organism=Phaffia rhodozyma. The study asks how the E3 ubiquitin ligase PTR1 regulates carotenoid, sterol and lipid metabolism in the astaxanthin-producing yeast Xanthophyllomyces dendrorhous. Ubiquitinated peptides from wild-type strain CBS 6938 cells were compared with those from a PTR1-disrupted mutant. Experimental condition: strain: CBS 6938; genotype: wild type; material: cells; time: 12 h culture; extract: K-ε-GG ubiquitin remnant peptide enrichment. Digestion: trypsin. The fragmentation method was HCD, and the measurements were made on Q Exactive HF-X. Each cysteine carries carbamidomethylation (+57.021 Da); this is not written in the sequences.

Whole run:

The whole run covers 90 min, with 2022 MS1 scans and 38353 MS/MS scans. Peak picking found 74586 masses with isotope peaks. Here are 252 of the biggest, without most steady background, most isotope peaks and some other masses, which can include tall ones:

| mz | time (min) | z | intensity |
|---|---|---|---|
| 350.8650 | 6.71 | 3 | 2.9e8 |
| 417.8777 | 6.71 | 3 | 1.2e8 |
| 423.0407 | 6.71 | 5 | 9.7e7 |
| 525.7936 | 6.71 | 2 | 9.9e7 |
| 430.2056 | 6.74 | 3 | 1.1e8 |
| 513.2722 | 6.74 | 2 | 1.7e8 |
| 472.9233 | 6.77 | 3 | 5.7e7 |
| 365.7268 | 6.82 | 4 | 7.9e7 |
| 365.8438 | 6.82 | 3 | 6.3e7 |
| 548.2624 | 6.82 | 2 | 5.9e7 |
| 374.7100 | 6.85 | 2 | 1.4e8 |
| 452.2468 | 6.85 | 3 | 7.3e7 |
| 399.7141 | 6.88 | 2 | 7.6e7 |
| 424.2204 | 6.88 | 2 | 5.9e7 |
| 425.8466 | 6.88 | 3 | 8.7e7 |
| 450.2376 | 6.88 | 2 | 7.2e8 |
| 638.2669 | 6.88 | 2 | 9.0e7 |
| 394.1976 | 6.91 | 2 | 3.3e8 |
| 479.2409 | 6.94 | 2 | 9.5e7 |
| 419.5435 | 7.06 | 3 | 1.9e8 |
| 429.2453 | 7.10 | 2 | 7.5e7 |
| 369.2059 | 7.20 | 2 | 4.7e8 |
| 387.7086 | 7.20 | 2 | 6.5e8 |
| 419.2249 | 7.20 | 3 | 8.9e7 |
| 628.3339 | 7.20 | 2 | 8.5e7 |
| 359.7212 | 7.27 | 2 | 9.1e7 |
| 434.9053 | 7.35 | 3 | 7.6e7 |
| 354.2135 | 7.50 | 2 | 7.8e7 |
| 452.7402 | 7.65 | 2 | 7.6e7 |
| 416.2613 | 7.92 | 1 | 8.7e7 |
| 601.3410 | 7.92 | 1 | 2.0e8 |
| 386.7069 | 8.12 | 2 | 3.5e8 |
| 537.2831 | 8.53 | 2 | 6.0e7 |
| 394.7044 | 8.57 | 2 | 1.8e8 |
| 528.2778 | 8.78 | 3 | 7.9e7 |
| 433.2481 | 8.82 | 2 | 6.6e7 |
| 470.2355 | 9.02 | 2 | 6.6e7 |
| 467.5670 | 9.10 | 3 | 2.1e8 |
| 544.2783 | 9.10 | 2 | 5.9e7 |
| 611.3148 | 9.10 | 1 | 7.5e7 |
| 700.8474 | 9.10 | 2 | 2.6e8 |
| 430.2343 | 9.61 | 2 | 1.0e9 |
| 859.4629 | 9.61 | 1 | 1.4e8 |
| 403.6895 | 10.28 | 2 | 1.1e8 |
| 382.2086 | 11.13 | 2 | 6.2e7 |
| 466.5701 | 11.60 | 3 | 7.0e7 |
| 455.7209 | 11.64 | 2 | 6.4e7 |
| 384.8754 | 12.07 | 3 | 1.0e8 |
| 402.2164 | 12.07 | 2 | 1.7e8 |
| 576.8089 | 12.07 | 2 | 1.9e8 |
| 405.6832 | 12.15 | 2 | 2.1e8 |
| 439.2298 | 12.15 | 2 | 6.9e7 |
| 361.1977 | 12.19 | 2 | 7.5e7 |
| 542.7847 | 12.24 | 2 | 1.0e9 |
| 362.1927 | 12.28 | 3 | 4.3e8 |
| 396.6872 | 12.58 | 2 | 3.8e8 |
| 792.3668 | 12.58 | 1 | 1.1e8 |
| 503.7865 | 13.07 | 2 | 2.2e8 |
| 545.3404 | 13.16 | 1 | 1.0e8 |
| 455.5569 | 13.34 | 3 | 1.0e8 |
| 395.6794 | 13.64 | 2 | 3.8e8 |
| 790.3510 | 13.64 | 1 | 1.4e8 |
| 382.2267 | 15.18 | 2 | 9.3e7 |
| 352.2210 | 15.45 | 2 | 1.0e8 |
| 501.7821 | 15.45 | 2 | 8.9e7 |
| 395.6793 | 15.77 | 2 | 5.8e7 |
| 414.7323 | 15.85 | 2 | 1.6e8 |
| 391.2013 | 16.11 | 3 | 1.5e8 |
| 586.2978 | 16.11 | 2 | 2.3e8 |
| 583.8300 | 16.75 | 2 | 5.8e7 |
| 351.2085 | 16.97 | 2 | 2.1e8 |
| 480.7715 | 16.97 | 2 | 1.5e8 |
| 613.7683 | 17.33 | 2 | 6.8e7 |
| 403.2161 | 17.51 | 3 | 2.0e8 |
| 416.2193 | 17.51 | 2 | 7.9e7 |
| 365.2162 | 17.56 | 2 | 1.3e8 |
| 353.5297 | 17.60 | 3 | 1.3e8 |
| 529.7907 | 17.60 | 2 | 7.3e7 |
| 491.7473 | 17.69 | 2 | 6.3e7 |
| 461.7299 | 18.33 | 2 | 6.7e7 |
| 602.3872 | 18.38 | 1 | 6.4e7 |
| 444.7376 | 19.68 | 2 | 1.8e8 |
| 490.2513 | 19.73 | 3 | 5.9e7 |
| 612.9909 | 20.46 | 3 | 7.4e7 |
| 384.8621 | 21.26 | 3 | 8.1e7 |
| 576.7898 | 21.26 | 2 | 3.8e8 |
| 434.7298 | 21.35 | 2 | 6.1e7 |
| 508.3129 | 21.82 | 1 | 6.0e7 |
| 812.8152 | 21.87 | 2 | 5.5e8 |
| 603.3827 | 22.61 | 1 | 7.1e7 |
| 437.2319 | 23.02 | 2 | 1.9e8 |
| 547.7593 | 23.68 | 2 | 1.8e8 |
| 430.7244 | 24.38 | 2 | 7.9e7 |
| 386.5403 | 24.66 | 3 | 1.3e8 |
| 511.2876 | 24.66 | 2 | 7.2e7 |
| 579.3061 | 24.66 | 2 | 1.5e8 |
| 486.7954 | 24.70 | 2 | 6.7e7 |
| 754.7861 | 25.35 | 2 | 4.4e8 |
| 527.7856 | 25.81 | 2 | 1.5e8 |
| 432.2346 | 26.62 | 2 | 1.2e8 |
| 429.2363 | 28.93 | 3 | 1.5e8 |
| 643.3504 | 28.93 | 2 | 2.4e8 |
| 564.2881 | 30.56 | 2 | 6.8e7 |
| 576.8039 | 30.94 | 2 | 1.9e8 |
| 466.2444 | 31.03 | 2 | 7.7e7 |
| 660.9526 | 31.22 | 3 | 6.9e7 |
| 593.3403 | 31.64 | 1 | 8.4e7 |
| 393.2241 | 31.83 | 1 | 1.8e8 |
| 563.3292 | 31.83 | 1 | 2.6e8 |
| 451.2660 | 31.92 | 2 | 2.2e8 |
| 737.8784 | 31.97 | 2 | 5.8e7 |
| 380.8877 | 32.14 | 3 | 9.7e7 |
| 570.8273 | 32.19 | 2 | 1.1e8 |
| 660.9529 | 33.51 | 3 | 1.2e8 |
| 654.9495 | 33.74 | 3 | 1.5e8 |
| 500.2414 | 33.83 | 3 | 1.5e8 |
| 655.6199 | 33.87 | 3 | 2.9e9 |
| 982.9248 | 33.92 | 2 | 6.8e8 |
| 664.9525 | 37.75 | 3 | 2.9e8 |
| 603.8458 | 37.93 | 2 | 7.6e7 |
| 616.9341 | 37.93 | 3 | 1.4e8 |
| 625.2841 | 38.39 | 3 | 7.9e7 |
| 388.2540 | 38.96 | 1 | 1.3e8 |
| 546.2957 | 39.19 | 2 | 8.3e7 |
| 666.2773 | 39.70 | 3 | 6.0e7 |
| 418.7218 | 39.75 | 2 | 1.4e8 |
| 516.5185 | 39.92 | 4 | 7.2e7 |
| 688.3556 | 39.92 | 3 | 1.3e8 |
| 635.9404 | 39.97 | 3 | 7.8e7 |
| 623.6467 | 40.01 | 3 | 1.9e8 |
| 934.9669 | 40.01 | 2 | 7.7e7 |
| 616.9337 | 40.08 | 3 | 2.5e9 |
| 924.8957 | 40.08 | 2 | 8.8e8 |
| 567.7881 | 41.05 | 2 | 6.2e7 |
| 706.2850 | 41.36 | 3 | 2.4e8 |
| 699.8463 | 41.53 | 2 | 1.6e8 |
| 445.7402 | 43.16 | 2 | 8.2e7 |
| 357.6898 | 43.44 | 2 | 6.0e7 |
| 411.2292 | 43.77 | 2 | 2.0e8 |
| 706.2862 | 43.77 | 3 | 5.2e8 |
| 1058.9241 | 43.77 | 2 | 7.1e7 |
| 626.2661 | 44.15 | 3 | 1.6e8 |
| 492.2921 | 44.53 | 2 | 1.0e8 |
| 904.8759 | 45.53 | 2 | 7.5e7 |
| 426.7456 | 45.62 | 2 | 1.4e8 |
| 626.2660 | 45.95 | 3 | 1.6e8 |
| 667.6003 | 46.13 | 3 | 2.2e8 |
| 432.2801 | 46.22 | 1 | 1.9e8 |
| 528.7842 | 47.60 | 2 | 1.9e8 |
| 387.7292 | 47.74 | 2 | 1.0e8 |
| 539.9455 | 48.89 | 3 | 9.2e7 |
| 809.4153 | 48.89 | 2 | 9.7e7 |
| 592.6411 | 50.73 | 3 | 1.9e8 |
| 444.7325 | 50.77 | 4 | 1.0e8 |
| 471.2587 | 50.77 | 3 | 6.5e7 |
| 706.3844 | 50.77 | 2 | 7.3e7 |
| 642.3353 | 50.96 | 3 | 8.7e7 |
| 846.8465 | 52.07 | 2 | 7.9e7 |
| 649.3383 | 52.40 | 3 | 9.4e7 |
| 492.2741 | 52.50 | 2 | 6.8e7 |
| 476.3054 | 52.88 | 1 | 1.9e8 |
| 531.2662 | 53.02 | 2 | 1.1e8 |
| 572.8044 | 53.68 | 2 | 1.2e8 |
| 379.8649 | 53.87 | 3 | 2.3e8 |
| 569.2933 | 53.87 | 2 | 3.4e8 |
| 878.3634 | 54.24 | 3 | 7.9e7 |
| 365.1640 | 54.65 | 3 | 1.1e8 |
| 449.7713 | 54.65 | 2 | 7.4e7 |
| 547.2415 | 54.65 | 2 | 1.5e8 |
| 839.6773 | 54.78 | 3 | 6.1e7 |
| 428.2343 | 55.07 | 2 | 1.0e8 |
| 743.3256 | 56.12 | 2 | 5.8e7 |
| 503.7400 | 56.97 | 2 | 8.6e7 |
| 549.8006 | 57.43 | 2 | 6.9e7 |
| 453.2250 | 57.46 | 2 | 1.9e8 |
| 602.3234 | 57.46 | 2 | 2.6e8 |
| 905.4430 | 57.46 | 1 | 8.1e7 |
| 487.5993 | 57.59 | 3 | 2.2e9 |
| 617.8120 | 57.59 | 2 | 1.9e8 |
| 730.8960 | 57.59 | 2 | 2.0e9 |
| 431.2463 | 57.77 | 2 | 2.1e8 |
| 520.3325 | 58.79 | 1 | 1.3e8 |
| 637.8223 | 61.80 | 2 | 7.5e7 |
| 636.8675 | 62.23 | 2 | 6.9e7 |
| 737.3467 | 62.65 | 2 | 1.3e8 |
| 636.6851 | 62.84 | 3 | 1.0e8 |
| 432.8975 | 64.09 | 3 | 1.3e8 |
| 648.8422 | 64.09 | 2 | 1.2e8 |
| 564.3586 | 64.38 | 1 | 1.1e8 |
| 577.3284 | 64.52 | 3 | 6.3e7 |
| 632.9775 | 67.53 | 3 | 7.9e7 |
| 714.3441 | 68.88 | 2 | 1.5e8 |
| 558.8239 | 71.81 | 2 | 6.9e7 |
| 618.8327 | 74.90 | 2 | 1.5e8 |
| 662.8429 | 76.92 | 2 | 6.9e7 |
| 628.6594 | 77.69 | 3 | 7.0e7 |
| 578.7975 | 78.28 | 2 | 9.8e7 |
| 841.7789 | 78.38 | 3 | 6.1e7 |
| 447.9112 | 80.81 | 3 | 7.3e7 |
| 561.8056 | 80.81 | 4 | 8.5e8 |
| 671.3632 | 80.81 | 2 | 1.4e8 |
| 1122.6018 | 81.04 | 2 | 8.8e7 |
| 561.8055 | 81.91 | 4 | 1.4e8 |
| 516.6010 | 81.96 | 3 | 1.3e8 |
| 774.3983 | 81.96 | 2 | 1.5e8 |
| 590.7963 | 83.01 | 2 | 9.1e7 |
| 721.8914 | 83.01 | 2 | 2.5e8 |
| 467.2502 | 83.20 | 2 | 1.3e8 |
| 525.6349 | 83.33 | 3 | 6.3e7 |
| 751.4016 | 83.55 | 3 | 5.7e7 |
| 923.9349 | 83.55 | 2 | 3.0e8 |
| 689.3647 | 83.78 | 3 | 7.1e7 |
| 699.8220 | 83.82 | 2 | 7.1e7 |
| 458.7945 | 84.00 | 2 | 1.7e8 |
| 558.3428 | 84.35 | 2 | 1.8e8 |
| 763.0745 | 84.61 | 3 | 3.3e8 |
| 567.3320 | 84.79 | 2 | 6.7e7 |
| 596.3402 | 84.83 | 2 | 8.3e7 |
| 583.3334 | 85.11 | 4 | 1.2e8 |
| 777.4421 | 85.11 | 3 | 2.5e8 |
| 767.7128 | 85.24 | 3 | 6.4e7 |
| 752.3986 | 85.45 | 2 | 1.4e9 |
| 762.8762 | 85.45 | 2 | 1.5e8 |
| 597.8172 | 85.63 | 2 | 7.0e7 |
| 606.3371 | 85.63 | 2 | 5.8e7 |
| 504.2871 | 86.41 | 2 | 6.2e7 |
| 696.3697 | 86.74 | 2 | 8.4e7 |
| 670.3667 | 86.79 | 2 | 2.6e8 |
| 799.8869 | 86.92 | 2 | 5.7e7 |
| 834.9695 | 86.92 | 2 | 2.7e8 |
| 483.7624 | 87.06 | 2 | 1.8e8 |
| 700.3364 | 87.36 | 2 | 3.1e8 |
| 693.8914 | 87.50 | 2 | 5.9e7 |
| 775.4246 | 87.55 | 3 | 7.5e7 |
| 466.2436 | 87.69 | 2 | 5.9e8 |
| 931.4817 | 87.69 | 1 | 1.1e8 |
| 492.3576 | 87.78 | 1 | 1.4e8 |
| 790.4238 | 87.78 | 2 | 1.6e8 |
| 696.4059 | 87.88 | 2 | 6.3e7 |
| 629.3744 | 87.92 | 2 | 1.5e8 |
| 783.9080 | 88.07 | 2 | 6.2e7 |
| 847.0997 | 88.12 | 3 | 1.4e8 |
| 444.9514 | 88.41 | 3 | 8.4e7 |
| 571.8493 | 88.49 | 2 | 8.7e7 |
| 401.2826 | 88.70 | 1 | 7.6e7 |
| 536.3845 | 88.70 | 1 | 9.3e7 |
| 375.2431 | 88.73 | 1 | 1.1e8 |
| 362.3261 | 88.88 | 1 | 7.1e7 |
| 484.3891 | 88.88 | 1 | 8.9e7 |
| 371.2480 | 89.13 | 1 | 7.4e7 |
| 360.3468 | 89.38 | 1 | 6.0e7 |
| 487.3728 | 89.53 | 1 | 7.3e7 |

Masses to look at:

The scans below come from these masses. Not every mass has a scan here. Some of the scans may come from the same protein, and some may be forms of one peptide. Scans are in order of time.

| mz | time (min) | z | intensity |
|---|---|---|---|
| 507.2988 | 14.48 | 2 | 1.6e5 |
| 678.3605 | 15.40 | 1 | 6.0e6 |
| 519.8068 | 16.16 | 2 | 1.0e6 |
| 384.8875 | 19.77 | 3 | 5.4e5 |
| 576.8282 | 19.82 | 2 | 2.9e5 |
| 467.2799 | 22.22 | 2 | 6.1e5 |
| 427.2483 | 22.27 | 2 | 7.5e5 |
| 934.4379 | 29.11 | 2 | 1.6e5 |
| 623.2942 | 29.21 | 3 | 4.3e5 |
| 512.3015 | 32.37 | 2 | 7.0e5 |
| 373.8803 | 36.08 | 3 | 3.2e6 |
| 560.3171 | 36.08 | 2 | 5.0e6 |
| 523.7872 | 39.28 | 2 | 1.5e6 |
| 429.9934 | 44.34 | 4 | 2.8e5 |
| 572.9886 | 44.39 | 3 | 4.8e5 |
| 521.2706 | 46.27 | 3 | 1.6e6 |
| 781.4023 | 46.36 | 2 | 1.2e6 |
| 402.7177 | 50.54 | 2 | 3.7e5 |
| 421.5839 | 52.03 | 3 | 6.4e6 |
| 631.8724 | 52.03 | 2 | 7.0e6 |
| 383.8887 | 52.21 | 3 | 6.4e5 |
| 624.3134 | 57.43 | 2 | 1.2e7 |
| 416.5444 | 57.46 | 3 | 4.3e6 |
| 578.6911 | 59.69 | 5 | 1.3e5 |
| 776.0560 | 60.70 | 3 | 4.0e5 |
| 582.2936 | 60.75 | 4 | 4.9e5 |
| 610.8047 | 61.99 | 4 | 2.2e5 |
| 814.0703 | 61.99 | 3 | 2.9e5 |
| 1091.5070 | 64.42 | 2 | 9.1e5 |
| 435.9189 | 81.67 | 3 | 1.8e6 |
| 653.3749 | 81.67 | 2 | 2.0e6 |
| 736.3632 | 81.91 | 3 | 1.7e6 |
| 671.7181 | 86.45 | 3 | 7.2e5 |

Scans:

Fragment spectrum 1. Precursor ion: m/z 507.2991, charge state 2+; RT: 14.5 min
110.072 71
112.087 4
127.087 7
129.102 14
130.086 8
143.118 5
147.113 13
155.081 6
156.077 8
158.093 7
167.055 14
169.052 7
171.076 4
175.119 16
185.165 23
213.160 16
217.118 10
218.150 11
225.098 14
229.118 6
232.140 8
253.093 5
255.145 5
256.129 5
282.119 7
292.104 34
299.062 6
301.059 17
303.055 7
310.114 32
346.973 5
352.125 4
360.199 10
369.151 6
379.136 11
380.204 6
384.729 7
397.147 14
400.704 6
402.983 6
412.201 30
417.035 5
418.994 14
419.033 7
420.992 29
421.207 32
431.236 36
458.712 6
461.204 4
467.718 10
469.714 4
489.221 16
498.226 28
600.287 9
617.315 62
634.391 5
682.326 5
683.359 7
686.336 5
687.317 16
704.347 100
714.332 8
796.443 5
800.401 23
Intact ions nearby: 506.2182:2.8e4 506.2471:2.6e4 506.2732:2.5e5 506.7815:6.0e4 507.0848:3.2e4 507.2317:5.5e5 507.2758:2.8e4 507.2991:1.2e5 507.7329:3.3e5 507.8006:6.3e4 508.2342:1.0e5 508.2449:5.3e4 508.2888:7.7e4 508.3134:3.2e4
Top candidate: HK[+114.0429]GVFIAK (90%)
Protein: rRNA 2'-O-methyltransferase fibrillarin (A0A0F7SJM5, Phaffia rhodozyma)
Matched peaks: 110.07 (H immonium), 129.10 (y1-H2O), 130.09 (y1-NH3), 147.11 (y1), 218.15 (y2), 380.20 (b2), 634.39 (y6), 683.36 (b5), 796.44 (b6)
Probably co-isolated: GDHSWAQGR, charge 2, m/z 507.23; its peaks: 175.12 (y1), 232.14 (y2), 310.11 (b3), 360.20 (y3), 397.15 (b4), 431.24 (y4), 617.32 (y5), 704.35 (y6)

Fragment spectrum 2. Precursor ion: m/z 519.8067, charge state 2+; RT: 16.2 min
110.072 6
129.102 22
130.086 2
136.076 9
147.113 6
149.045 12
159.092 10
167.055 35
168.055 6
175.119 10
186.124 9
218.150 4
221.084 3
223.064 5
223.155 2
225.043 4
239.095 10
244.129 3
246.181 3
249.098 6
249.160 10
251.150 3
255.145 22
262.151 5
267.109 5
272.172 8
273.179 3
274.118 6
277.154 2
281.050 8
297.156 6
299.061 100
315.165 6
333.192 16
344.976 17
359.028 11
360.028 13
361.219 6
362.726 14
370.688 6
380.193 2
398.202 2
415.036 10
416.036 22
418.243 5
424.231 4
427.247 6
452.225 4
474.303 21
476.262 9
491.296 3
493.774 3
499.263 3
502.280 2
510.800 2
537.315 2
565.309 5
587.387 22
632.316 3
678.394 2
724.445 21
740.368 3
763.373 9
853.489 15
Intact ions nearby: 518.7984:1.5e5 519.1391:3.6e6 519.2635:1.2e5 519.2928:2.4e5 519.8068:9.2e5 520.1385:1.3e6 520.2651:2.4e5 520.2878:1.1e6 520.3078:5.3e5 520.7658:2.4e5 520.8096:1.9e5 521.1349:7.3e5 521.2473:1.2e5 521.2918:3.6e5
Top candidate: GKEHLLVSR (99%)
Protein: rRNA 2'-O-methyltransferase fibrillarin (A0A0F7SJM5, Phaffia rhodozyma)
Matched peaks: 110.07 (H immonium), 175.12 (y1), 186.12 (b2), 262.15 (y2), 297.16 (b3-H2O), 315.17 (b3), 361.22 (y3), 362.73 (y6++), 380.19 (internal EHL), 418.24 (y7-H2O++), 424.23 (a4), 427.25 (y7++), 452.23 (b4), 474.30 (y4), 491.30 (y8++), 510.80 (parent-H2O++), 537.32 (a5), 565.31 (b5), 587.39 (y5), 678.39 (b6), 724.45 (y6), 853.49 (y7)

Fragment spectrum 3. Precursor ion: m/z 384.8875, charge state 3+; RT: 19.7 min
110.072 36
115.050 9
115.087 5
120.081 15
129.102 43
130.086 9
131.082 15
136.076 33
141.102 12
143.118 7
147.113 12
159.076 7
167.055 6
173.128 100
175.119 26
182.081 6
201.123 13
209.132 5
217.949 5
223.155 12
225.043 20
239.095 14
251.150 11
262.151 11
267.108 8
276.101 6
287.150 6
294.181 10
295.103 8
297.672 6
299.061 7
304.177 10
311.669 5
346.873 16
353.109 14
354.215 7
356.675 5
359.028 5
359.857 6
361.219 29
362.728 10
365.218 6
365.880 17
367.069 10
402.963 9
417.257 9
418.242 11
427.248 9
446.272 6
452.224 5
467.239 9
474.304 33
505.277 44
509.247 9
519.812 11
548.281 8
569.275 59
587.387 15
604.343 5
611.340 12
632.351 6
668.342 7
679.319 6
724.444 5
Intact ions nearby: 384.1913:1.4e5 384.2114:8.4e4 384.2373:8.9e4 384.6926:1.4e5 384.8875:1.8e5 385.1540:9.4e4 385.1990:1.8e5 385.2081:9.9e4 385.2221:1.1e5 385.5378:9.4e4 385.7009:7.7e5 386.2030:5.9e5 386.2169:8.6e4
Against scan 2, the neutral mass is about 114.04 Da heavier. Recurring here: scan 2's y1, y2, y3, y4, y5, y6, y6++ and y7++.
Top candidate: GK[+114.0429]EHLLVSR (99%)
Protein: rRNA 2'-O-methyltransferase fibrillarin (A0A0F7SJM5, Phaffia rhodozyma)
Matched peaks: 110.07 (H immonium), 175.12 (y1), 262.15 (y2), 354.22 (y6-NH3++), 361.22 (y3), 362.73 (y6++), 365.88 (y8+++), 418.24 (y7-H2O++), 427.25 (y7++), 474.30 (y4), 509.25 (internal K[+114.0429]EH), 587.39 (y5), 724.44 (y6)

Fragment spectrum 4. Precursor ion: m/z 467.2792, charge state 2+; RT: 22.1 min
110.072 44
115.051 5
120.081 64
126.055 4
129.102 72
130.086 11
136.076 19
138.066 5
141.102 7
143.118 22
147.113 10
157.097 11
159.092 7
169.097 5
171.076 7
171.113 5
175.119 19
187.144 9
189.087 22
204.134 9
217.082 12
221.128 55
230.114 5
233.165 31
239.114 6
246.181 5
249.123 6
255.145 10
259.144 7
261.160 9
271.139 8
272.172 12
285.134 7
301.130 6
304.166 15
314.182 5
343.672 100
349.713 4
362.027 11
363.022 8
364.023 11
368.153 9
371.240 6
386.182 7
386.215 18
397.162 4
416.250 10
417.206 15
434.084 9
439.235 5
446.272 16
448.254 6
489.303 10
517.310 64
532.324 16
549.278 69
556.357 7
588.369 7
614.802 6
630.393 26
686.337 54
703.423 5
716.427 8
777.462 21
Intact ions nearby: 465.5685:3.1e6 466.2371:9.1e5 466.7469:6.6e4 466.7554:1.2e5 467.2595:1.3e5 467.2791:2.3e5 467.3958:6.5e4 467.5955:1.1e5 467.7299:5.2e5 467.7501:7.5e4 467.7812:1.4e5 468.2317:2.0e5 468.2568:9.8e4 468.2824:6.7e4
Top candidate: GVFIAK[+114.0429]GK (99%)
Protein: rRNA 2'-O-methyltransferase fibrillarin (A0A0F7SJM5, Phaffia rhodozyma)
Matched peaks: 120.08 (F immonium), 129.10 (a2), 130.09 (y1-NH3), 147.11 (y1), 157.10 (b2), 204.13 (y2), 304.17 (b3), 446.27 (y3), 517.31 (y4), 630.39 (y5), 777.46 (y6)
Probably co-isolated: TFHYNPR, charge 2, m/z 467.73; its peaks: 175.12 (y1), 249.12 (b2), 272.17 (y2), 386.18 (b3), 386.22 (y3), 549.28 (y4), 686.34 (y5)

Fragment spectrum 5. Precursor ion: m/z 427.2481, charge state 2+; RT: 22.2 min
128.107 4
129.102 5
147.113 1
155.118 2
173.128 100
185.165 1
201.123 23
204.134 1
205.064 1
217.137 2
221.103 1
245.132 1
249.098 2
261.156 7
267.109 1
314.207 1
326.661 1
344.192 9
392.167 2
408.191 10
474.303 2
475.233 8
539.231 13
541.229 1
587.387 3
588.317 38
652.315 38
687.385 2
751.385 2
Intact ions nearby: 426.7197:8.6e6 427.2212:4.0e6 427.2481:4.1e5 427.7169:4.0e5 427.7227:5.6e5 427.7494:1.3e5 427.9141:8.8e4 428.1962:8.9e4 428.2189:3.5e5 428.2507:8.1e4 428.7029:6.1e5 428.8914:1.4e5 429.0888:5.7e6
Against scan 2, this peptide measures about 185.12 Da lighter. Recurring here: scan 2's y4 and y5. Moved by the same mass: that scan's b4 to 267.11 (b2 here).
Top candidate: EHLLVSR (90%)
Protein: rRNA 2'-O-methyltransferase fibrillarin (A0A0F7SJM5, Phaffia rhodozyma)
Matched peaks: 249.10 (b2-H2O), 267.11 (b2), 344.19 (y3-NH3), 474.30 (y4), 587.39 (y5)
Probably co-isolated: TVLMM[+15.9949]GGK, charge 2, m/z 426.72; its peaks: 147.11 (y1), 201.12 (b2), 204.13 (y2), 261.16 (y3), 314.21 (b3), 408.19 (y4), 539.23 (y5), 652.32 (y6), 751.39 (y7)

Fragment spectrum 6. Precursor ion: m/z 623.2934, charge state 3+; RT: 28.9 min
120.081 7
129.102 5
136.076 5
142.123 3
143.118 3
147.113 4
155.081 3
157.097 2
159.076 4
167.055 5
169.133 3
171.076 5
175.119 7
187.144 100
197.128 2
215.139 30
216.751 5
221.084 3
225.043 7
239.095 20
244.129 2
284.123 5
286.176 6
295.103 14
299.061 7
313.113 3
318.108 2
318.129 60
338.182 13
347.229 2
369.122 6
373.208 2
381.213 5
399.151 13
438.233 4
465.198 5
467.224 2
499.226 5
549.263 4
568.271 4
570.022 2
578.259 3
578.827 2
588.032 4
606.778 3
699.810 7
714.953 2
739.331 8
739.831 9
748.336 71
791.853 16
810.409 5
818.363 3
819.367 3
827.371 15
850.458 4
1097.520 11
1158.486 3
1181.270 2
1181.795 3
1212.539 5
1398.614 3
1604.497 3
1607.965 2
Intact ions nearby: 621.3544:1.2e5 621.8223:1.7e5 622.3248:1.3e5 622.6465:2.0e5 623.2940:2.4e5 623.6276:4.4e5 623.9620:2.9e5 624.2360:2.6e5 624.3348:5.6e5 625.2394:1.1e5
Top candidate: TIASPGEDGTENKTEYR (99%)
Protein: rRNA 2'-O-methyltransferase fibrillarin (A0A0F7SJM5, Phaffia rhodozyma)
Matched peaks: 136.08 (Y immonium), 155.08 (internal PG), 159.08 (internal AS), 175.12 (y1), 187.14 (a2), 197.13 (b2-H2O), 215.14 (b2), 284.12 (internal PGE), 286.18 (b3), 338.18 (y2), 373.21 (b4), 399.15 (internal PGED), 467.22 (y3), 549.26 (y9++), 568.27 (y4), 606.78 (y10++), 699.81 (y12++), 739.33 (y13-H2O++), 739.83 (y13-H2O++ isotope), 748.34 (y13++), 791.85 (y14++), 810.41 (y6), 818.36 (y15-H2O++), 827.37 (y15++), 1097.52 (y9), 1212.54 (y10), 1398.61 (y12)

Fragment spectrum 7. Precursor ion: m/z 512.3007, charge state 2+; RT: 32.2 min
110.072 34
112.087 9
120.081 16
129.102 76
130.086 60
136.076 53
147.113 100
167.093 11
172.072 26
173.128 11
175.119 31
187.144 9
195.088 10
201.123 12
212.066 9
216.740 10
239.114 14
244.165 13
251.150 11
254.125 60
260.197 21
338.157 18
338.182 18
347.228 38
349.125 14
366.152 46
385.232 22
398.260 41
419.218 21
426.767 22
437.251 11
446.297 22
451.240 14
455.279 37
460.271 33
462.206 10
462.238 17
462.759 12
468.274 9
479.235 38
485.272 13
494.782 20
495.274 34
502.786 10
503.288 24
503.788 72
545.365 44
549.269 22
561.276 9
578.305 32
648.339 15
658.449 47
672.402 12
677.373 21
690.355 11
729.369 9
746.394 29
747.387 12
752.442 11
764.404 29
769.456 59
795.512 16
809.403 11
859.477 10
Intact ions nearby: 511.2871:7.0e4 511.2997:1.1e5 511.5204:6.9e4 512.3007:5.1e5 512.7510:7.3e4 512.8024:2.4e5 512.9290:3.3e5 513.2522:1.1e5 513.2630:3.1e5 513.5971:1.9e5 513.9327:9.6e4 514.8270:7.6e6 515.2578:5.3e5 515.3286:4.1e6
Top candidate: NGGHIVVSIK (99%)
Protein: rRNA 2'-O-methyltransferase fibrillarin (A0A0F7SJM5, Phaffia rhodozyma)
Matched peaks: 110.07 (H immonium), 129.10 (y1-H2O), 130.09 (y1-NH3), 147.11 (y1), 167.09 (internal GH-CO), 172.07 (b2), 173.13 (internal SI-CO), 195.09 (internal GH), 201.12 (internal SI), 212.07 (b3-NH3), 251.15 (internal HI), 260.20 (y2), 338.16 (a4), 347.23 (y3), 349.13 (b4-NH3), 366.15 (b4), 398.26 (y7++), 426.77 (y8++), 446.30 (y4), 451.24 (a5), 455.28 (y9++), 462.21 (b5-NH3), 479.24 (b5), 503.79 (parent-NH3++), 545.37 (y5), 561.28 (b6-NH3), 578.31 (b6), 658.45 (y6), 677.37 (b7), 746.39 (b8-H2O), 764.40 (b8), 795.51 (y7), 859.48 (b9-H2O)

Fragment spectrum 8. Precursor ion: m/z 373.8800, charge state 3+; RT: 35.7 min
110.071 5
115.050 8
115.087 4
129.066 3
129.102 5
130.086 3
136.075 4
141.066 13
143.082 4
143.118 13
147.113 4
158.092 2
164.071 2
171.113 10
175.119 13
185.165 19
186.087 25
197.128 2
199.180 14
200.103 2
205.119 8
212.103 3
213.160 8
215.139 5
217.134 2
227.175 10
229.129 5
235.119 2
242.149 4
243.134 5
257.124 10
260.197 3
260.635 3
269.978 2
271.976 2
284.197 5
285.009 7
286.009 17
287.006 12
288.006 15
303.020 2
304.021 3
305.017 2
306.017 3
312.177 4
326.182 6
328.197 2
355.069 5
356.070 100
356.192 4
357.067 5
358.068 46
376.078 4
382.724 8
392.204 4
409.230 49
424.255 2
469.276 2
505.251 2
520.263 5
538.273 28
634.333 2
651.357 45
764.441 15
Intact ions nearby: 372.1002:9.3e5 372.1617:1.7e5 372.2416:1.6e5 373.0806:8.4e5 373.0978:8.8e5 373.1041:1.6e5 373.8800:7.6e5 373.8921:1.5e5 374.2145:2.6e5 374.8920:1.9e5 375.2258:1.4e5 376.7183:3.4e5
Top candidate: GGAAVILEPHR (99%)
Protein: rRNA 2'-O-methyltransferase fibrillarin (A0A0F7SJM5, Phaffia rhodozyma)
Matched peaks: 110.07 (H immonium), 115.05 (b2), 158.09 (a3), 175.12 (y1), 186.09 (b3), 200.10 (internal GAA), 205.12 (y3++), 229.13 (a4), 242.15 (internal AAV), 257.12 (b4), 260.64 (y4-H2O++), 284.20 (internal AVI), 312.18 (y2), 326.18 (y5++), 328.20 (a5), 356.19 (b5), 382.72 (y6++), 392.20 (y3-NH3), 409.23 (y3), 469.28 (b6), 520.26 (y4-H2O), 538.27 (y4), 634.33 (y5-NH3), 651.36 (y5), 764.44 (y6)

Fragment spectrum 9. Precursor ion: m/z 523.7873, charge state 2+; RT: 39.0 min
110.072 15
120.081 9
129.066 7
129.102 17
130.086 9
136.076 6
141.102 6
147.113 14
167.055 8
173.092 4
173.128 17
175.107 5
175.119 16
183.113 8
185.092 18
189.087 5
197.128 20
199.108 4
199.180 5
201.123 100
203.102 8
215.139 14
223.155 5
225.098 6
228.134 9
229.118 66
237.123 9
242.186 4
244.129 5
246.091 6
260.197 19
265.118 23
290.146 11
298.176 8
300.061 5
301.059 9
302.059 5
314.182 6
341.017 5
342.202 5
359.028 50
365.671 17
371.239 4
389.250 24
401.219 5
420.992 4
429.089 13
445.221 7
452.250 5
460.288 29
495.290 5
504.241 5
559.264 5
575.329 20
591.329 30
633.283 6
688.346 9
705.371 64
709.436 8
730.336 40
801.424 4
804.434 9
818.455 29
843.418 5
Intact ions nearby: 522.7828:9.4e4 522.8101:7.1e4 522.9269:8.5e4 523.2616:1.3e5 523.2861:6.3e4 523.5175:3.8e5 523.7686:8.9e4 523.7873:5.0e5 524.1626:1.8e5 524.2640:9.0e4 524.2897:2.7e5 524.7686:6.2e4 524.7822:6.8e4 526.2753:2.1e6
Top candidate: DLINMAK[+114.0429]K (99%)
Protein: rRNA 2'-O-methyltransferase fibrillarin (A0A0F7SJM5, Phaffia rhodozyma)
Matched peaks: 129.10 (y1-H2O), 130.09 (y1-NH3), 147.11 (y1), 201.12 (a2), 228.13 (internal IN), 229.12 (b2), 246.09 (internal NM), 314.18 (internal AK[+114.0429]), 342.20 (b3), 371.24 (y2-H2O), 389.25 (y2), 401.22 (y6-NH3++), 445.22 (internal MAK[+114.0429]), 460.29 (y3), 559.26 (internal NMAK[+114.0429]), 591.33 (y4), 688.35 (y5-NH3), 705.37 (y5), 801.42 (y6-NH3), 818.46 (y6)

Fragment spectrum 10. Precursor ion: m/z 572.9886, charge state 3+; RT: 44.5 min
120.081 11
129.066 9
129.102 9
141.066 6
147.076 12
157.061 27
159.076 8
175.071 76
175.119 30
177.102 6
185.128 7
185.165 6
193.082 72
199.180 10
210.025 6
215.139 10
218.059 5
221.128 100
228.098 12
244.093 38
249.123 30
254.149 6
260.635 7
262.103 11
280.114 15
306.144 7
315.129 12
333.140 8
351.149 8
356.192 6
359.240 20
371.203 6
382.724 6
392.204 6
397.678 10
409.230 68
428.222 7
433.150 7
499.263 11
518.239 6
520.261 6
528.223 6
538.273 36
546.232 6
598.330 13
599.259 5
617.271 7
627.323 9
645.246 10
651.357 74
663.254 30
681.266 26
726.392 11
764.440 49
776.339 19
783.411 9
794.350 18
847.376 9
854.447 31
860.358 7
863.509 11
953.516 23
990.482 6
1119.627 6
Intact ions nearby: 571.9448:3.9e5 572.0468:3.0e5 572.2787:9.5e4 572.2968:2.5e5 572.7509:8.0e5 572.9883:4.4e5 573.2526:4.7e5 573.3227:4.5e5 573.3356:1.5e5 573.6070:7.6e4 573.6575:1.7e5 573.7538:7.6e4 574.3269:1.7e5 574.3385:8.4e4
Relative to scan 8, this peptide measures about 597.33 Da heavier. Shared peaks include that scan's y1, y3, y4, y5, y6 and y6++. Shifted by that mass: that scan's b3 to 783.41 (b9 here), b4 to 854.45 (b10 here), b5 to 953.52 (b11 here).
Top candidate: AGVGAK[+114.0429]GGAAVILEPHR (99%)
Protein: rRNA 2'-O-methyltransferase fibrillarin (A0A0F7SJM5, Phaffia rhodozyma)
Matched peaks: 129.07 (b2), 175.12 (y1), 260.64 (y4-H2O++), 356.19 (b5), 371.20 (internal GAK[+114.0429]), 382.72 (y6++), 392.20 (b9++), 409.23 (y3), 428.22 (internal GAK[+114.0429]G), 520.26 (y4-H2O), 538.27 (y4), 598.33 (b6), 651.36 (y5), 764.44 (y6), 783.41 (b9), 854.45 (b10), 863.51 (y7), 953.52 (b11), 1119.63 (y11)

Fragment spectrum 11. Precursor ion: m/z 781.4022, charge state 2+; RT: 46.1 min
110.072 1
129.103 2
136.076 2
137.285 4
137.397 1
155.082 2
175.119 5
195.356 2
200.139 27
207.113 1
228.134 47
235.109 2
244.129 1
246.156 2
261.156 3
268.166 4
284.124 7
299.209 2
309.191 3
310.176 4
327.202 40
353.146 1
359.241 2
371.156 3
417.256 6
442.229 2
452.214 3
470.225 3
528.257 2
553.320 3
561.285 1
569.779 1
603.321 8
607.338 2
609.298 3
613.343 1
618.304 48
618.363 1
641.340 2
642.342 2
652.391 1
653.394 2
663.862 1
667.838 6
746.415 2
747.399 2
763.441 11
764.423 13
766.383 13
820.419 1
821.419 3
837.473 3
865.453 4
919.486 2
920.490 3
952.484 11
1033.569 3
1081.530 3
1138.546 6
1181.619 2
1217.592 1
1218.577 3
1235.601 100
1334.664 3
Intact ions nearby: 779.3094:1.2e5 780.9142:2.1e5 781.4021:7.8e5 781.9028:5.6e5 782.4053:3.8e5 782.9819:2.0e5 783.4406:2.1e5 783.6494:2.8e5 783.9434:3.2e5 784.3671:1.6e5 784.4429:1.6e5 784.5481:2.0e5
Top candidate: NLVPGESVYGEK[+114.0429]R (99%)
Protein: rRNA 2'-O-methyltransferase fibrillarin (A0A0F7SJM5, Phaffia rhodozyma)
Matched peaks: 136.08 (Y immonium), 155.08 (internal PG), 175.12 (y1), 200.14 (a2), 228.13 (b2), 284.12 (internal PGE), 299.21 (a3), 309.19 (b3-H2O), 310.18 (b3-NH3), 327.20 (b3), 371.16 (internal PGES), 417.26 (y2), 470.23 (internal PGESV), 569.78 (y9++), 603.32 (y4), 609.30 (y10-H2O++), 618.30 (y10++), 667.84 (y11++), 766.38 (y5), 865.45 (y6), 952.48 (y7), 1081.53 (y8), 1138.55 (y9), 1217.59 (y10-H2O), 1218.58 (y10-NH3), 1235.60 (y10), 1334.66 (y11)

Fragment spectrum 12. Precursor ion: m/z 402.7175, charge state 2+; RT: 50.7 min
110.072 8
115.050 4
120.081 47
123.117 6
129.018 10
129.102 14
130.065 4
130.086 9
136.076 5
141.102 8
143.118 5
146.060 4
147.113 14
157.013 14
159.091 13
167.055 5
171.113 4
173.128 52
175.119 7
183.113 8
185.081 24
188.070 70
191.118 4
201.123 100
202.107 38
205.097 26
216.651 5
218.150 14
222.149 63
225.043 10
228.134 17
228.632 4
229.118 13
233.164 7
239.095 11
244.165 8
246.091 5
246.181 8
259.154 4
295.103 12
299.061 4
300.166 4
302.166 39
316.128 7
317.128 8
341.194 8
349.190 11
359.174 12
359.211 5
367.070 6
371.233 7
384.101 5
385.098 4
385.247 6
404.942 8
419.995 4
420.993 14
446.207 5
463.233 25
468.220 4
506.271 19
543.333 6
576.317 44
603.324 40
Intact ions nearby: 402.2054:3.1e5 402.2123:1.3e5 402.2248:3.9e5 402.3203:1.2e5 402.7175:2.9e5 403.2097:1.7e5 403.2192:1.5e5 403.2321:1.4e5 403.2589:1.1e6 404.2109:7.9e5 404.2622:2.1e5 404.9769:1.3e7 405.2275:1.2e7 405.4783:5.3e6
Compared with scan 9, this peptide measures about 242.14 Da lighter. The peaks in common include that scan's b2 and y1. Moved by the same mass: scan 9's y3 to 218.15 (y2 here), y4 to 349.19 (y3 here), y5 to 463.23 (y4 here), y6 to 576.32 (y5 here).
Top candidate: DLINMAK (98%)
Protein: rRNA 2'-O-methyltransferase fibrillarin (A0A0F7SJM5, Phaffia rhodozyma)
Matched peaks: 129.10 (y1-H2O), 130.09 (y1-NH3), 147.11 (y1), 201.12 (a2), 218.15 (y2), 229.12 (b2), 317.13 (internal NMA), 349.19 (y3), 359.17 (internal INM), 446.21 (y4-NH3), 463.23 (y4), 576.32 (y5)

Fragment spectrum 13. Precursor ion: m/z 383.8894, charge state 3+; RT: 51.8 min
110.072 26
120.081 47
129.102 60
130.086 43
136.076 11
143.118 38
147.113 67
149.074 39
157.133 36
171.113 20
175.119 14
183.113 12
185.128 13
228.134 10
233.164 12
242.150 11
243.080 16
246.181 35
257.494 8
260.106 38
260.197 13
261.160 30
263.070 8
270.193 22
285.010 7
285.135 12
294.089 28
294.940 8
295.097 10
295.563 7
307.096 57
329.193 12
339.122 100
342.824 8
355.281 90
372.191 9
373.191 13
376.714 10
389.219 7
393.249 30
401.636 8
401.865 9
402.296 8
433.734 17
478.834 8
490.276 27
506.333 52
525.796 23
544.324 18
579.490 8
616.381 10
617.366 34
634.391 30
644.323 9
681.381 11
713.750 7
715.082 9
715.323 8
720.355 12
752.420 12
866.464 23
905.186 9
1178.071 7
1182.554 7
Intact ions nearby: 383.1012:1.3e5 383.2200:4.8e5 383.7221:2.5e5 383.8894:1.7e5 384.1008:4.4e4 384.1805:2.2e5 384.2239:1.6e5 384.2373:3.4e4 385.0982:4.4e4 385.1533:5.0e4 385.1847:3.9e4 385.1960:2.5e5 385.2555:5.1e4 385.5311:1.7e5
Top candidate: VALNAHHFLK (99%)
Protein: rRNA 2'-O-methyltransferase fibrillarin (A0A0F7SJM5, Phaffia rhodozyma)
Matched peaks: 110.07 (H immonium), 120.08 (F immonium), 129.10 (y1-H2O), 130.09 (y1-NH3), 143.12 (a2), 147.11 (y1), 171.11 (b2), 260.20 (y2), 376.71 (y6++), 433.73 (y7++), 490.28 (y8++), 525.80 (y9++), 544.32 (y4), 681.38 (y5), 752.42 (y6), 866.46 (y7)

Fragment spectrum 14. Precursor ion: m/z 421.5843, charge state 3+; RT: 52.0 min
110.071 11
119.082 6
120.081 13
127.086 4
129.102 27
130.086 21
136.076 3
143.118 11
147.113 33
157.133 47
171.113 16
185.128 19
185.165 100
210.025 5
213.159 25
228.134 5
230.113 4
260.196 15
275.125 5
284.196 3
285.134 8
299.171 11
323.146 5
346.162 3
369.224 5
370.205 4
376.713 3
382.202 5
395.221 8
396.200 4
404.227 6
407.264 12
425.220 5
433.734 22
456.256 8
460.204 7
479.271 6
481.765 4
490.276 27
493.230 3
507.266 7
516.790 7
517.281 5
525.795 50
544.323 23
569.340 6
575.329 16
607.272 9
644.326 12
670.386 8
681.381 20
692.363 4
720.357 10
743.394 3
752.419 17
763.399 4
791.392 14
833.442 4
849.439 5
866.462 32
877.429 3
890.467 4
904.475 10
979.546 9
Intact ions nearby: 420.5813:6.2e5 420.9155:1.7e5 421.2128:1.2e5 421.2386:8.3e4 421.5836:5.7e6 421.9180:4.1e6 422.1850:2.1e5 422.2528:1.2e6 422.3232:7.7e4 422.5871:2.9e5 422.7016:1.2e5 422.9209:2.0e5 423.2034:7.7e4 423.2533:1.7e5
Compared with scan 13, the neutral mass is about 113.08 Da heavier. Recurring here: scan 13's y4, y5, y6, y6++, y7, y7++, y8++ and y9++. Shifted by that mass: scan 13's b2 to 284.20 (b3 here).
Top candidate: IVALNAHHFLK (99%)
Protein: rRNA 2'-O-methyltransferase fibrillarin (A0A0F7SJM5, Phaffia rhodozyma)
Matched peaks: 110.07 (H immonium), 120.08 (F immonium), 129.10 (y1-H2O), 130.09 (y1-NH3), 143.12 (internal VA-CO), 147.11 (y1), 157.13 (internal AL-CO), 171.11 (internal VA), 185.13 (internal AL), 185.17 (a2), 213.16 (b2), 228.13 (internal LN), 260.20 (y2), 275.13 (internal HH), 284.20 (b3), 285.13 (internal HF), 299.17 (internal ALN), 323.15 (internal NAH), 346.16 (internal AHH), 370.21 (internal ALNA), 376.71 (y6++), 407.26 (y3), 425.22 (y7-NH3++), 433.73 (y7++), 460.20 (internal NAHH), 481.77 (y8-NH3++), 490.28 (y8++), 493.23 (internal AHHF), 517.28 (y9-NH3++), 525.80 (y9++), 544.32 (y4), 575.33 (y10++), 681.38 (y5), 752.42 (y6), 849.44 (y7-NH3), 866.46 (y7), 979.55 (y8)

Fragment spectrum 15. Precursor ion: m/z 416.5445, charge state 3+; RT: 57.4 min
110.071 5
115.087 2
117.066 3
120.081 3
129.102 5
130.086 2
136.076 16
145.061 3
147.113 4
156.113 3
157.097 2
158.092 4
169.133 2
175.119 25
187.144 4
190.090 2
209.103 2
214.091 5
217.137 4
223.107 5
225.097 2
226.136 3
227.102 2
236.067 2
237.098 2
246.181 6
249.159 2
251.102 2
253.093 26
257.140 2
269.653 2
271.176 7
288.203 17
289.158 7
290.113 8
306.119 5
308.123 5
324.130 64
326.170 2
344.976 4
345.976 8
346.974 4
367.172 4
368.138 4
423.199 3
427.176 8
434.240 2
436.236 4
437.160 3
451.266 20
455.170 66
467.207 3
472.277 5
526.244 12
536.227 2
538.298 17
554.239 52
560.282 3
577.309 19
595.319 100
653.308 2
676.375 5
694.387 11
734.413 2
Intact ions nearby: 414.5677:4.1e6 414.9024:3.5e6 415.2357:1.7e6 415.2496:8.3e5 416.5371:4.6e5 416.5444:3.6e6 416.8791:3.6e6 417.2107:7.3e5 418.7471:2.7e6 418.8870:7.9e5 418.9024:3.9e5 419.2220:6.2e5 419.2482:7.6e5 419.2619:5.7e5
Top candidate: DHAMVVGSYLR (99%)
Protein: rRNA 2'-O-methyltransferase fibrillarin (A0A0F7SJM5, Phaffia rhodozyma)
Matched peaks: 110.07 (H immonium), 117.07 (internal GS-CO), 129.10 (internal VG-CO), 136.08 (Y immonium), 145.06 (internal GS), 157.10 (internal VG), 158.09 (y1-NH3), 175.12 (y1), 209.10 (internal HA), 223.11 (internal SY-CO), 225.10 (a2), 226.14 (y3++), 251.10 (internal SY), 253.09 (b2), 269.65 (y4++), 271.18 (y2-NH3), 288.20 (y2), 289.16 (y5-H2O++), 290.11 (internal GSY-H2O), 306.12 (b3-H2O), 308.12 (internal GSY), 324.13 (b3), 427.18 (a4), 434.24 (y3-NH3), 437.16 (b4-H2O), 451.27 (y3), 455.17 (b4), 526.24 (a5), 536.23 (b5-H2O), 538.30 (y4), 554.24 (b5), 577.31 (y5-H2O), 595.32 (y5), 653.31 (b6), 676.38 (y6-H2O), 694.39 (y6)

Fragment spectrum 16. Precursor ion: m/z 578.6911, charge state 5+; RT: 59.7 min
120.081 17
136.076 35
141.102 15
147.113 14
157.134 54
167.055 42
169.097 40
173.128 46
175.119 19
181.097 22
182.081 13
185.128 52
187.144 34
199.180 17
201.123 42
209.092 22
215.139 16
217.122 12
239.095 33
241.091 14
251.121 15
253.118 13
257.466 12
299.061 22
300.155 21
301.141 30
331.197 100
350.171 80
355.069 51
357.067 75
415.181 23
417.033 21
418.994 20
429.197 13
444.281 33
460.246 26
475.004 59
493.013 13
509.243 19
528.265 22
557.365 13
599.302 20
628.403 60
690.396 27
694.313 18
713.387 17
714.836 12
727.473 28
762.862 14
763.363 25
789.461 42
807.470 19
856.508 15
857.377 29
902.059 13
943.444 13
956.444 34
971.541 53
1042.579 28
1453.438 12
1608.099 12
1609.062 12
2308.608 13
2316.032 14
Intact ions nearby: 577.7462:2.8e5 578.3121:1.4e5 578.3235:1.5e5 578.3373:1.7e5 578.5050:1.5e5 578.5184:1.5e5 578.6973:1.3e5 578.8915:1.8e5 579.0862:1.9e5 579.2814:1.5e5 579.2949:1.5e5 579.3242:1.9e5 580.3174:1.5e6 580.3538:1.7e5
Top candidate: no reliable match
Some peaks fit a peptide that may have been co-isolated: IADEVAIIPSK, charge 2, m/z 578.34; its peaks: 147.11 (y1), 185.13 (b2), 300.16 (b3), 331.20 (y3), 429.20 (b4), 444.28 (y4), 528.27 (b5), 557.37 (y5), 599.30 (b6), 628.40 (y6), 727.47 (y7), 856.51 (y8), 971.54 (y9), 1042.58 (y10)

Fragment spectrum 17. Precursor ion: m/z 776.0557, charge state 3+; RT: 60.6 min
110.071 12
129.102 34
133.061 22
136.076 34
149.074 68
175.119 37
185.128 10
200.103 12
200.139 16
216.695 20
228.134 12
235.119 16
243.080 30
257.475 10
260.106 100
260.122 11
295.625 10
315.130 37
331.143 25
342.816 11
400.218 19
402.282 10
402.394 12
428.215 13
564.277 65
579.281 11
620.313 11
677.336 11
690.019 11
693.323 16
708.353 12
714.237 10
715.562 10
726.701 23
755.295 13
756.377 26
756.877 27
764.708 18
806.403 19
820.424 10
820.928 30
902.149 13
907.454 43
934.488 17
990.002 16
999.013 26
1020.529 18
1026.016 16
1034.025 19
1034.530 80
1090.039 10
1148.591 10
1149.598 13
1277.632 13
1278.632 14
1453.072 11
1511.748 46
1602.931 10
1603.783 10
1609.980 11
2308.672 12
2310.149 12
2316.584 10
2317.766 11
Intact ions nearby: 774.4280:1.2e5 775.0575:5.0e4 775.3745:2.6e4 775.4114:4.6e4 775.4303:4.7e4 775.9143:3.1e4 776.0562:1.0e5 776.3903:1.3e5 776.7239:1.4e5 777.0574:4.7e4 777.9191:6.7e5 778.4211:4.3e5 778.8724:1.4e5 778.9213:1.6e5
Top candidate: MQAENIKPHEQLTLEPYER (99%)
Protein: rRNA 2'-O-methyltransferase fibrillarin (A0A0F7SJM5, Phaffia rhodozyma)
Matched peaks: 110.07 (H immonium), 136.08 (Y immonium), 175.12 (y1), 200.10 (internal QA), 200.14 (internal NI-CO), 228.13 (internal NI), 235.12 (internal PH), 243.08 (b2-NH3), 260.11 (b2), 315.13 (internal AEN), 331.14 (b3), 428.22 (internal AENI), 564.28 (y4), 693.32 (y5), 756.38 (y12++), 756.88 (y12++ isotope), 806.40 (y6), 820.42 (y13++), 907.45 (y7), 990.00 (y16-NH3++), 1020.53 (y8), 1034.03 (y17++), 1148.59 (y9), 1149.60 (y9 isotope), 1277.63 (y10), 1278.63 (y10 isotope), 1511.75 (y12)

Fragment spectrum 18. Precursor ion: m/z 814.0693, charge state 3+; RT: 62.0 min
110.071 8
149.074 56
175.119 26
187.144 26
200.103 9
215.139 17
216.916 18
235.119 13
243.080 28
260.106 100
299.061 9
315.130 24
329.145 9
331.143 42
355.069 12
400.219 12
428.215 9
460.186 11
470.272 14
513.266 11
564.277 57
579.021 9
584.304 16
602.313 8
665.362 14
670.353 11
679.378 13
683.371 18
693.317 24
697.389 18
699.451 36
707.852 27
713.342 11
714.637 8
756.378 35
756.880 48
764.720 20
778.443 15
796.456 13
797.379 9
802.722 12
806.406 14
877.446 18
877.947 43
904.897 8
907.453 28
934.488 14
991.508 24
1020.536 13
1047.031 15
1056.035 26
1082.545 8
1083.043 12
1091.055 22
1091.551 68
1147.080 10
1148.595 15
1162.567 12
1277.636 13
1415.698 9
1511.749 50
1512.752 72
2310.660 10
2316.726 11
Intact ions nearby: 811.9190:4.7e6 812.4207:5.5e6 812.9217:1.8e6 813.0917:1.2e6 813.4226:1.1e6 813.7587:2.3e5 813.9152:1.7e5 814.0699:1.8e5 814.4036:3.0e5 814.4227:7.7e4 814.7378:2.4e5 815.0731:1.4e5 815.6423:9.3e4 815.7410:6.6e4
Relative to scan 17, this peptide measures about 114.04 Da heavier. The peaks in common include scan 17's y5, y6, y7, y8, y9, y10, y12 and y12++. Moved by the same mass, divided by the ion's charge: that scan's y13++ to 877.45, y17++ to 1091.06.
Top candidate: MQAENIK[+114.0429]PHEQLTLEPYER (99%)
Protein: rRNA 2'-O-methyltransferase fibrillarin (A0A0F7SJM5, Phaffia rhodozyma)
Matched peaks: 110.07 (H immonium), 175.12 (y1), 243.08 (b2-NH3), 260.11 (b2), 315.13 (internal AEN), 329.15 (internal QAE), 331.14 (b3), 428.22 (internal AENI), 460.19 (b4), 470.27 (internal NIK[+114.0429]), 564.28 (y4), 693.32 (y5), 707.85 (y11++), 756.38 (y12++), 756.88 (y12++ isotope), 806.41 (y6), 877.45 (y13++), 907.45 (y7), 1020.54 (y8), 1082.55 (y17-NH3++), 1083.04 (y17-NH3++ isotope), 1091.06 (y17++), 1148.60 (y9), 1277.64 (y10), 1511.75 (y12), 1512.75 (y12 isotope)

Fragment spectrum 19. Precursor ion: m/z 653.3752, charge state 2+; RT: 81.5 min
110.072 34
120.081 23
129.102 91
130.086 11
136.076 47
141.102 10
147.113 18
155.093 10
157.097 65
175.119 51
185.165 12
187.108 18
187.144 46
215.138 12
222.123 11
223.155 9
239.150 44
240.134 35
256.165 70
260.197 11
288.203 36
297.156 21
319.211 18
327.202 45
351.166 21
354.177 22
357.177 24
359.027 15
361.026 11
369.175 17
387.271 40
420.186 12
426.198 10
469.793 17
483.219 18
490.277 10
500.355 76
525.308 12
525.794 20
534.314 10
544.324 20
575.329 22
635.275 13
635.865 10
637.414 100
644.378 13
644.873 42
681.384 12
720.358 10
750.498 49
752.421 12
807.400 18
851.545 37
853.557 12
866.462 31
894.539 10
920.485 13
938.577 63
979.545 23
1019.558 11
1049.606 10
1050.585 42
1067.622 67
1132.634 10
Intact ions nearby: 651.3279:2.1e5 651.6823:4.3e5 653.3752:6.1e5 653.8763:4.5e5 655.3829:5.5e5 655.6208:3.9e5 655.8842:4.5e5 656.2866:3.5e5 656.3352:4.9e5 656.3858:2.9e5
Compared with scan 14, the neutral mass is about 43.00 Da heavier. Shared peaks include scan 14's y4, y5, y6, y7, y8, y8++, y9++ and y10++. Moved by the same mass: that scan's b2 to 256.17, b3 to 327.20.
Top candidate: [+43.0058]-IVALNAHHFLK (85%); else none of these (15%)
Protein: rRNA 2'-O-methyltransferase fibrillarin (A0A0F7SJM5, Phaffia rhodozyma)
Matched peaks: 110.07 (H immonium), 120.08 (F immonium), 129.10 (a1), 130.09 (y1-NH3), 147.11 (y1), 157.10 (b1), 256.17 (b2), 260.20 (y2), 327.20 (b3), 490.28 (y8++), 525.79 (y9++), 544.32 (y4), 575.33 (y10++), 681.38 (y5), 752.42 (y6), 866.46 (y7), 979.55 (y8), 1050.59 (y9), 1132.63 (y10-NH3)

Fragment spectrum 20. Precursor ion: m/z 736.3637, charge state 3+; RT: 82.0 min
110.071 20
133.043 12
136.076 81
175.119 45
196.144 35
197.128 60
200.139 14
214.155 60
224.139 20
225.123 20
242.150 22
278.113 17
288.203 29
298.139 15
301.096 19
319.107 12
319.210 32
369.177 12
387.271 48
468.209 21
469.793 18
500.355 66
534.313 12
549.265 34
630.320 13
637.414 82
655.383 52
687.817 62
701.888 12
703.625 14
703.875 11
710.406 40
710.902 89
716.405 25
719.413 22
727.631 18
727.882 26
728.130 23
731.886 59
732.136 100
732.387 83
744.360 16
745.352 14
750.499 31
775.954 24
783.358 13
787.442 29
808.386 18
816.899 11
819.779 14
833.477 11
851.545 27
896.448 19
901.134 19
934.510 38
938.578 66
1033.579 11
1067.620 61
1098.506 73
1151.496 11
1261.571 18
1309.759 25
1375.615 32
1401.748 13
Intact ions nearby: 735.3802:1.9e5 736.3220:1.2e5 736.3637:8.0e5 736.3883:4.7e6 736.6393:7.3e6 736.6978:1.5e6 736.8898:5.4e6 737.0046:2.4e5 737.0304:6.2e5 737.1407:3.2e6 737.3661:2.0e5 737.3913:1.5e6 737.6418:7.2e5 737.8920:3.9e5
Top candidate: ASCIDSTAPAEAVFAAEVK[+114.0429]R (90%)
Protein: rRNA 2'-O-methyltransferase fibrillarin (A0A0F7SJM5, Phaffia rhodozyma)
Matched peaks: 133.04 (C(cam) immonium), 175.12 (y1), 301.10 (b3-H2O), 319.11 (b3), 716.41 (y5), 787.44 (y6), 934.51 (y7), 1033.58 (y8), 1401.75 (y12)

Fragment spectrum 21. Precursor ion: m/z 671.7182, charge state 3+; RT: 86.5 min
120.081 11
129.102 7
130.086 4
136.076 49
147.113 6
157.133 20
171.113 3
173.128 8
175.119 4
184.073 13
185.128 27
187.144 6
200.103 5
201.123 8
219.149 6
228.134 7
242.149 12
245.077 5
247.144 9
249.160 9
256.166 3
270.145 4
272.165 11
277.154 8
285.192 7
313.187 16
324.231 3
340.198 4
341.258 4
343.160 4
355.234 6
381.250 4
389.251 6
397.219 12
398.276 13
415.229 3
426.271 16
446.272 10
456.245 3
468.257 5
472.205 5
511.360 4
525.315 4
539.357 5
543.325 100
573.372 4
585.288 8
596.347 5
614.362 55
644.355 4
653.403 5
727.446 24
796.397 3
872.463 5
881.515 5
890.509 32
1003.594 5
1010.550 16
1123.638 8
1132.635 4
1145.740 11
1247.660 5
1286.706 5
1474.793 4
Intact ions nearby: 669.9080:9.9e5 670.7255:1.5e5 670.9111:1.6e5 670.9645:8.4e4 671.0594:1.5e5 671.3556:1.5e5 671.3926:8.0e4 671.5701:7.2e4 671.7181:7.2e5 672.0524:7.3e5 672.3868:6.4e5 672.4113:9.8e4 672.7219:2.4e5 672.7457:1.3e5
Top candidate: LAAGILGGLDEIYIAPGK[+114.0429]K (99%)
Protein: rRNA 2'-O-methyltransferase fibrillarin (A0A0F7SJM5, Phaffia rhodozyma)
Matched peaks: 129.10 (y1-H2O), 130.09 (y1-NH3), 136.08 (Y immonium), 147.11 (y1), 157.13 (a2), 171.11 (internal GI), 185.13 (b2), 200.10 (internal AAG), 228.13 (internal LGG), 242.15 (internal AGI), 245.08 (internal DE), 249.16 (internal IY-CO), 256.17 (b3), 272.17 (y4++), 277.15 (internal IY), 285.19 (a4), 313.19 (b4), 343.16 (internal GGLD), 355.23 (internal AGIL), 389.25 (y2), 397.22 (internal PGK[+114.0429]), 398.28 (a5), 426.27 (b5), 446.27 (y3), 468.26 (internal APGK[+114.0429]), 511.36 (a6), 525.32 (y4-H2O), 539.36 (b6), 543.33 (y4), 614.36 (y5), 653.40 (b8), 727.45 (y6), 881.52 (b10), 890.51 (y7), 1003.59 (y8), 1010.55 (b11), 1123.64 (b12), 1132.64 (y9), 1247.66 (y10), 1286.71 (b13), 1474.79 (y13)

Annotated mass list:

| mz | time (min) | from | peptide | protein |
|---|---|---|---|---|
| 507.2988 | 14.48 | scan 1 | HK[+114.0429]GVFIAK | rRNA 2'-O-methyltransferase fibrillarin (A0A0F7SJM5) |
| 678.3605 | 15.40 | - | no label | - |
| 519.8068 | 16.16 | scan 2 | GKEHLLVSR | rRNA 2'-O-methyltransferase fibrillarin (A0A0F7SJM5) |
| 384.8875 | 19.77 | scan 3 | GK[+114.0429]EHLLVSR | rRNA 2'-O-methyltransferase fibrillarin (A0A0F7SJM5) |
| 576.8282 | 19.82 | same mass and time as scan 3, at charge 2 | GK[+114.0429]EHLLVSR | rRNA 2'-O-methyltransferase fibrillarin (A0A0F7SJM5) |
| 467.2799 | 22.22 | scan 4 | GVFIAK[+114.0429]GK | rRNA 2'-O-methyltransferase fibrillarin (A0A0F7SJM5) |
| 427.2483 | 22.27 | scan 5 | EHLLVSR | rRNA 2'-O-methyltransferase fibrillarin (A0A0F7SJM5) |
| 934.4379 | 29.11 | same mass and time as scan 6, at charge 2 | TIASPGEDGTENKTEYR | rRNA 2'-O-methyltransferase fibrillarin (A0A0F7SJM5) |
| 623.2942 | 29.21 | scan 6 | TIASPGEDGTENKTEYR | rRNA 2'-O-methyltransferase fibrillarin (A0A0F7SJM5) |
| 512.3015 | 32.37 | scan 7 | NGGHIVVSIK | rRNA 2'-O-methyltransferase fibrillarin (A0A0F7SJM5) |
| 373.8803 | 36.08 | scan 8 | GGAAVILEPHR | rRNA 2'-O-methyltransferase fibrillarin (A0A0F7SJM5) |
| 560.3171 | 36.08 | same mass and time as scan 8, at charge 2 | GGAAVILEPHR | rRNA 2'-O-methyltransferase fibrillarin (A0A0F7SJM5) |
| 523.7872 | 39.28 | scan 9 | DLINMAK[+114.0429]K | rRNA 2'-O-methyltransferase fibrillarin (A0A0F7SJM5) |
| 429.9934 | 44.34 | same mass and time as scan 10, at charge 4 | AGVGAK[+114.0429]GGAAVILEPHR | rRNA 2'-O-methyltransferase fibrillarin (A0A0F7SJM5) |
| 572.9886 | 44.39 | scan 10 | AGVGAK[+114.0429]GGAAVILEPHR | rRNA 2'-O-methyltransferase fibrillarin (A0A0F7SJM5) |
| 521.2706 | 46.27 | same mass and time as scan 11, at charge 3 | NLVPGESVYGEK[+114.0429]R | rRNA 2'-O-methyltransferase fibrillarin (A0A0F7SJM5) |
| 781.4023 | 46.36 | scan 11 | NLVPGESVYGEK[+114.0429]R | rRNA 2'-O-methyltransferase fibrillarin (A0A0F7SJM5) |
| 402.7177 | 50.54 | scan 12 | DLINMAK | rRNA 2'-O-methyltransferase fibrillarin (A0A0F7SJM5) |
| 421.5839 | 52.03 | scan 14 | IVALNAHHFLK | rRNA 2'-O-methyltransferase fibrillarin (A0A0F7SJM5) |
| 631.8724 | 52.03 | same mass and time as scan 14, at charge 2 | IVALNAHHFLK | rRNA 2'-O-methyltransferase fibrillarin (A0A0F7SJM5) |
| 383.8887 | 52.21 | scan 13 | VALNAHHFLK | rRNA 2'-O-methyltransferase fibrillarin (A0A0F7SJM5) |
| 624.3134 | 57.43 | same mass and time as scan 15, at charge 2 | DHAMVVGSYLR | rRNA 2'-O-methyltransferase fibrillarin (A0A0F7SJM5) |
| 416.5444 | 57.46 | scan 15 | DHAMVVGSYLR | rRNA 2'-O-methyltransferase fibrillarin (A0A0F7SJM5) |
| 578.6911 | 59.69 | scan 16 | no label | - |
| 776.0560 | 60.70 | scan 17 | MQAENIKPHEQLTLEPYER | rRNA 2'-O-methyltransferase fibrillarin (A0A0F7SJM5) |
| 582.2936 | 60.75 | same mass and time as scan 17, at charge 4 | MQAENIKPHEQLTLEPYER | rRNA 2'-O-methyltransferase fibrillarin (A0A0F7SJM5) |
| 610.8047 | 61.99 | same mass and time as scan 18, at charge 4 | MQAENIK[+114.0429]PHEQLTLEPYER | rRNA 2'-O-methyltransferase fibrillarin (A0A0F7SJM5) |
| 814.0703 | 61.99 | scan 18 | MQAENIK[+114.0429]PHEQLTLEPYER | rRNA 2'-O-methyltransferase fibrillarin (A0A0F7SJM5) |
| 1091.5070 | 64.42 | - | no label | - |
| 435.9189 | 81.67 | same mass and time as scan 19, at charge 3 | [+43.0058]-IVALNAHHFLK | rRNA 2'-O-methyltransferase fibrillarin (A0A0F7SJM5) |
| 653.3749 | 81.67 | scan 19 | [+43.0058]-IVALNAHHFLK | rRNA 2'-O-methyltransferase fibrillarin (A0A0F7SJM5) |
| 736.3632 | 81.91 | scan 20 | ASCIDSTAPAEAVFAAEVK[+114.0429]R | rRNA 2'-O-methyltransferase fibrillarin (A0A0F7SJM5) |
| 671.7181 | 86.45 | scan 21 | LAAGILGGLDEIYIAPGK[+114.0429]K | rRNA 2'-O-methyltransferase fibrillarin (A0A0F7SJM5) |

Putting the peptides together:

- Scans 1, 2, 3, 4, 5, 6, 7, 8, 9, 10, 11, 12, 13, 14, 15, 17, 18, 19, 20 and 21: 17 peptides of rRNA 2'-O-methyltransferase fibrillarin (A0A0F7SJM5, Phaffia rhodozyma). These scans cover residues 79-125, 127-143, 152-170, 207-214 and 253-323 of its 325 residues.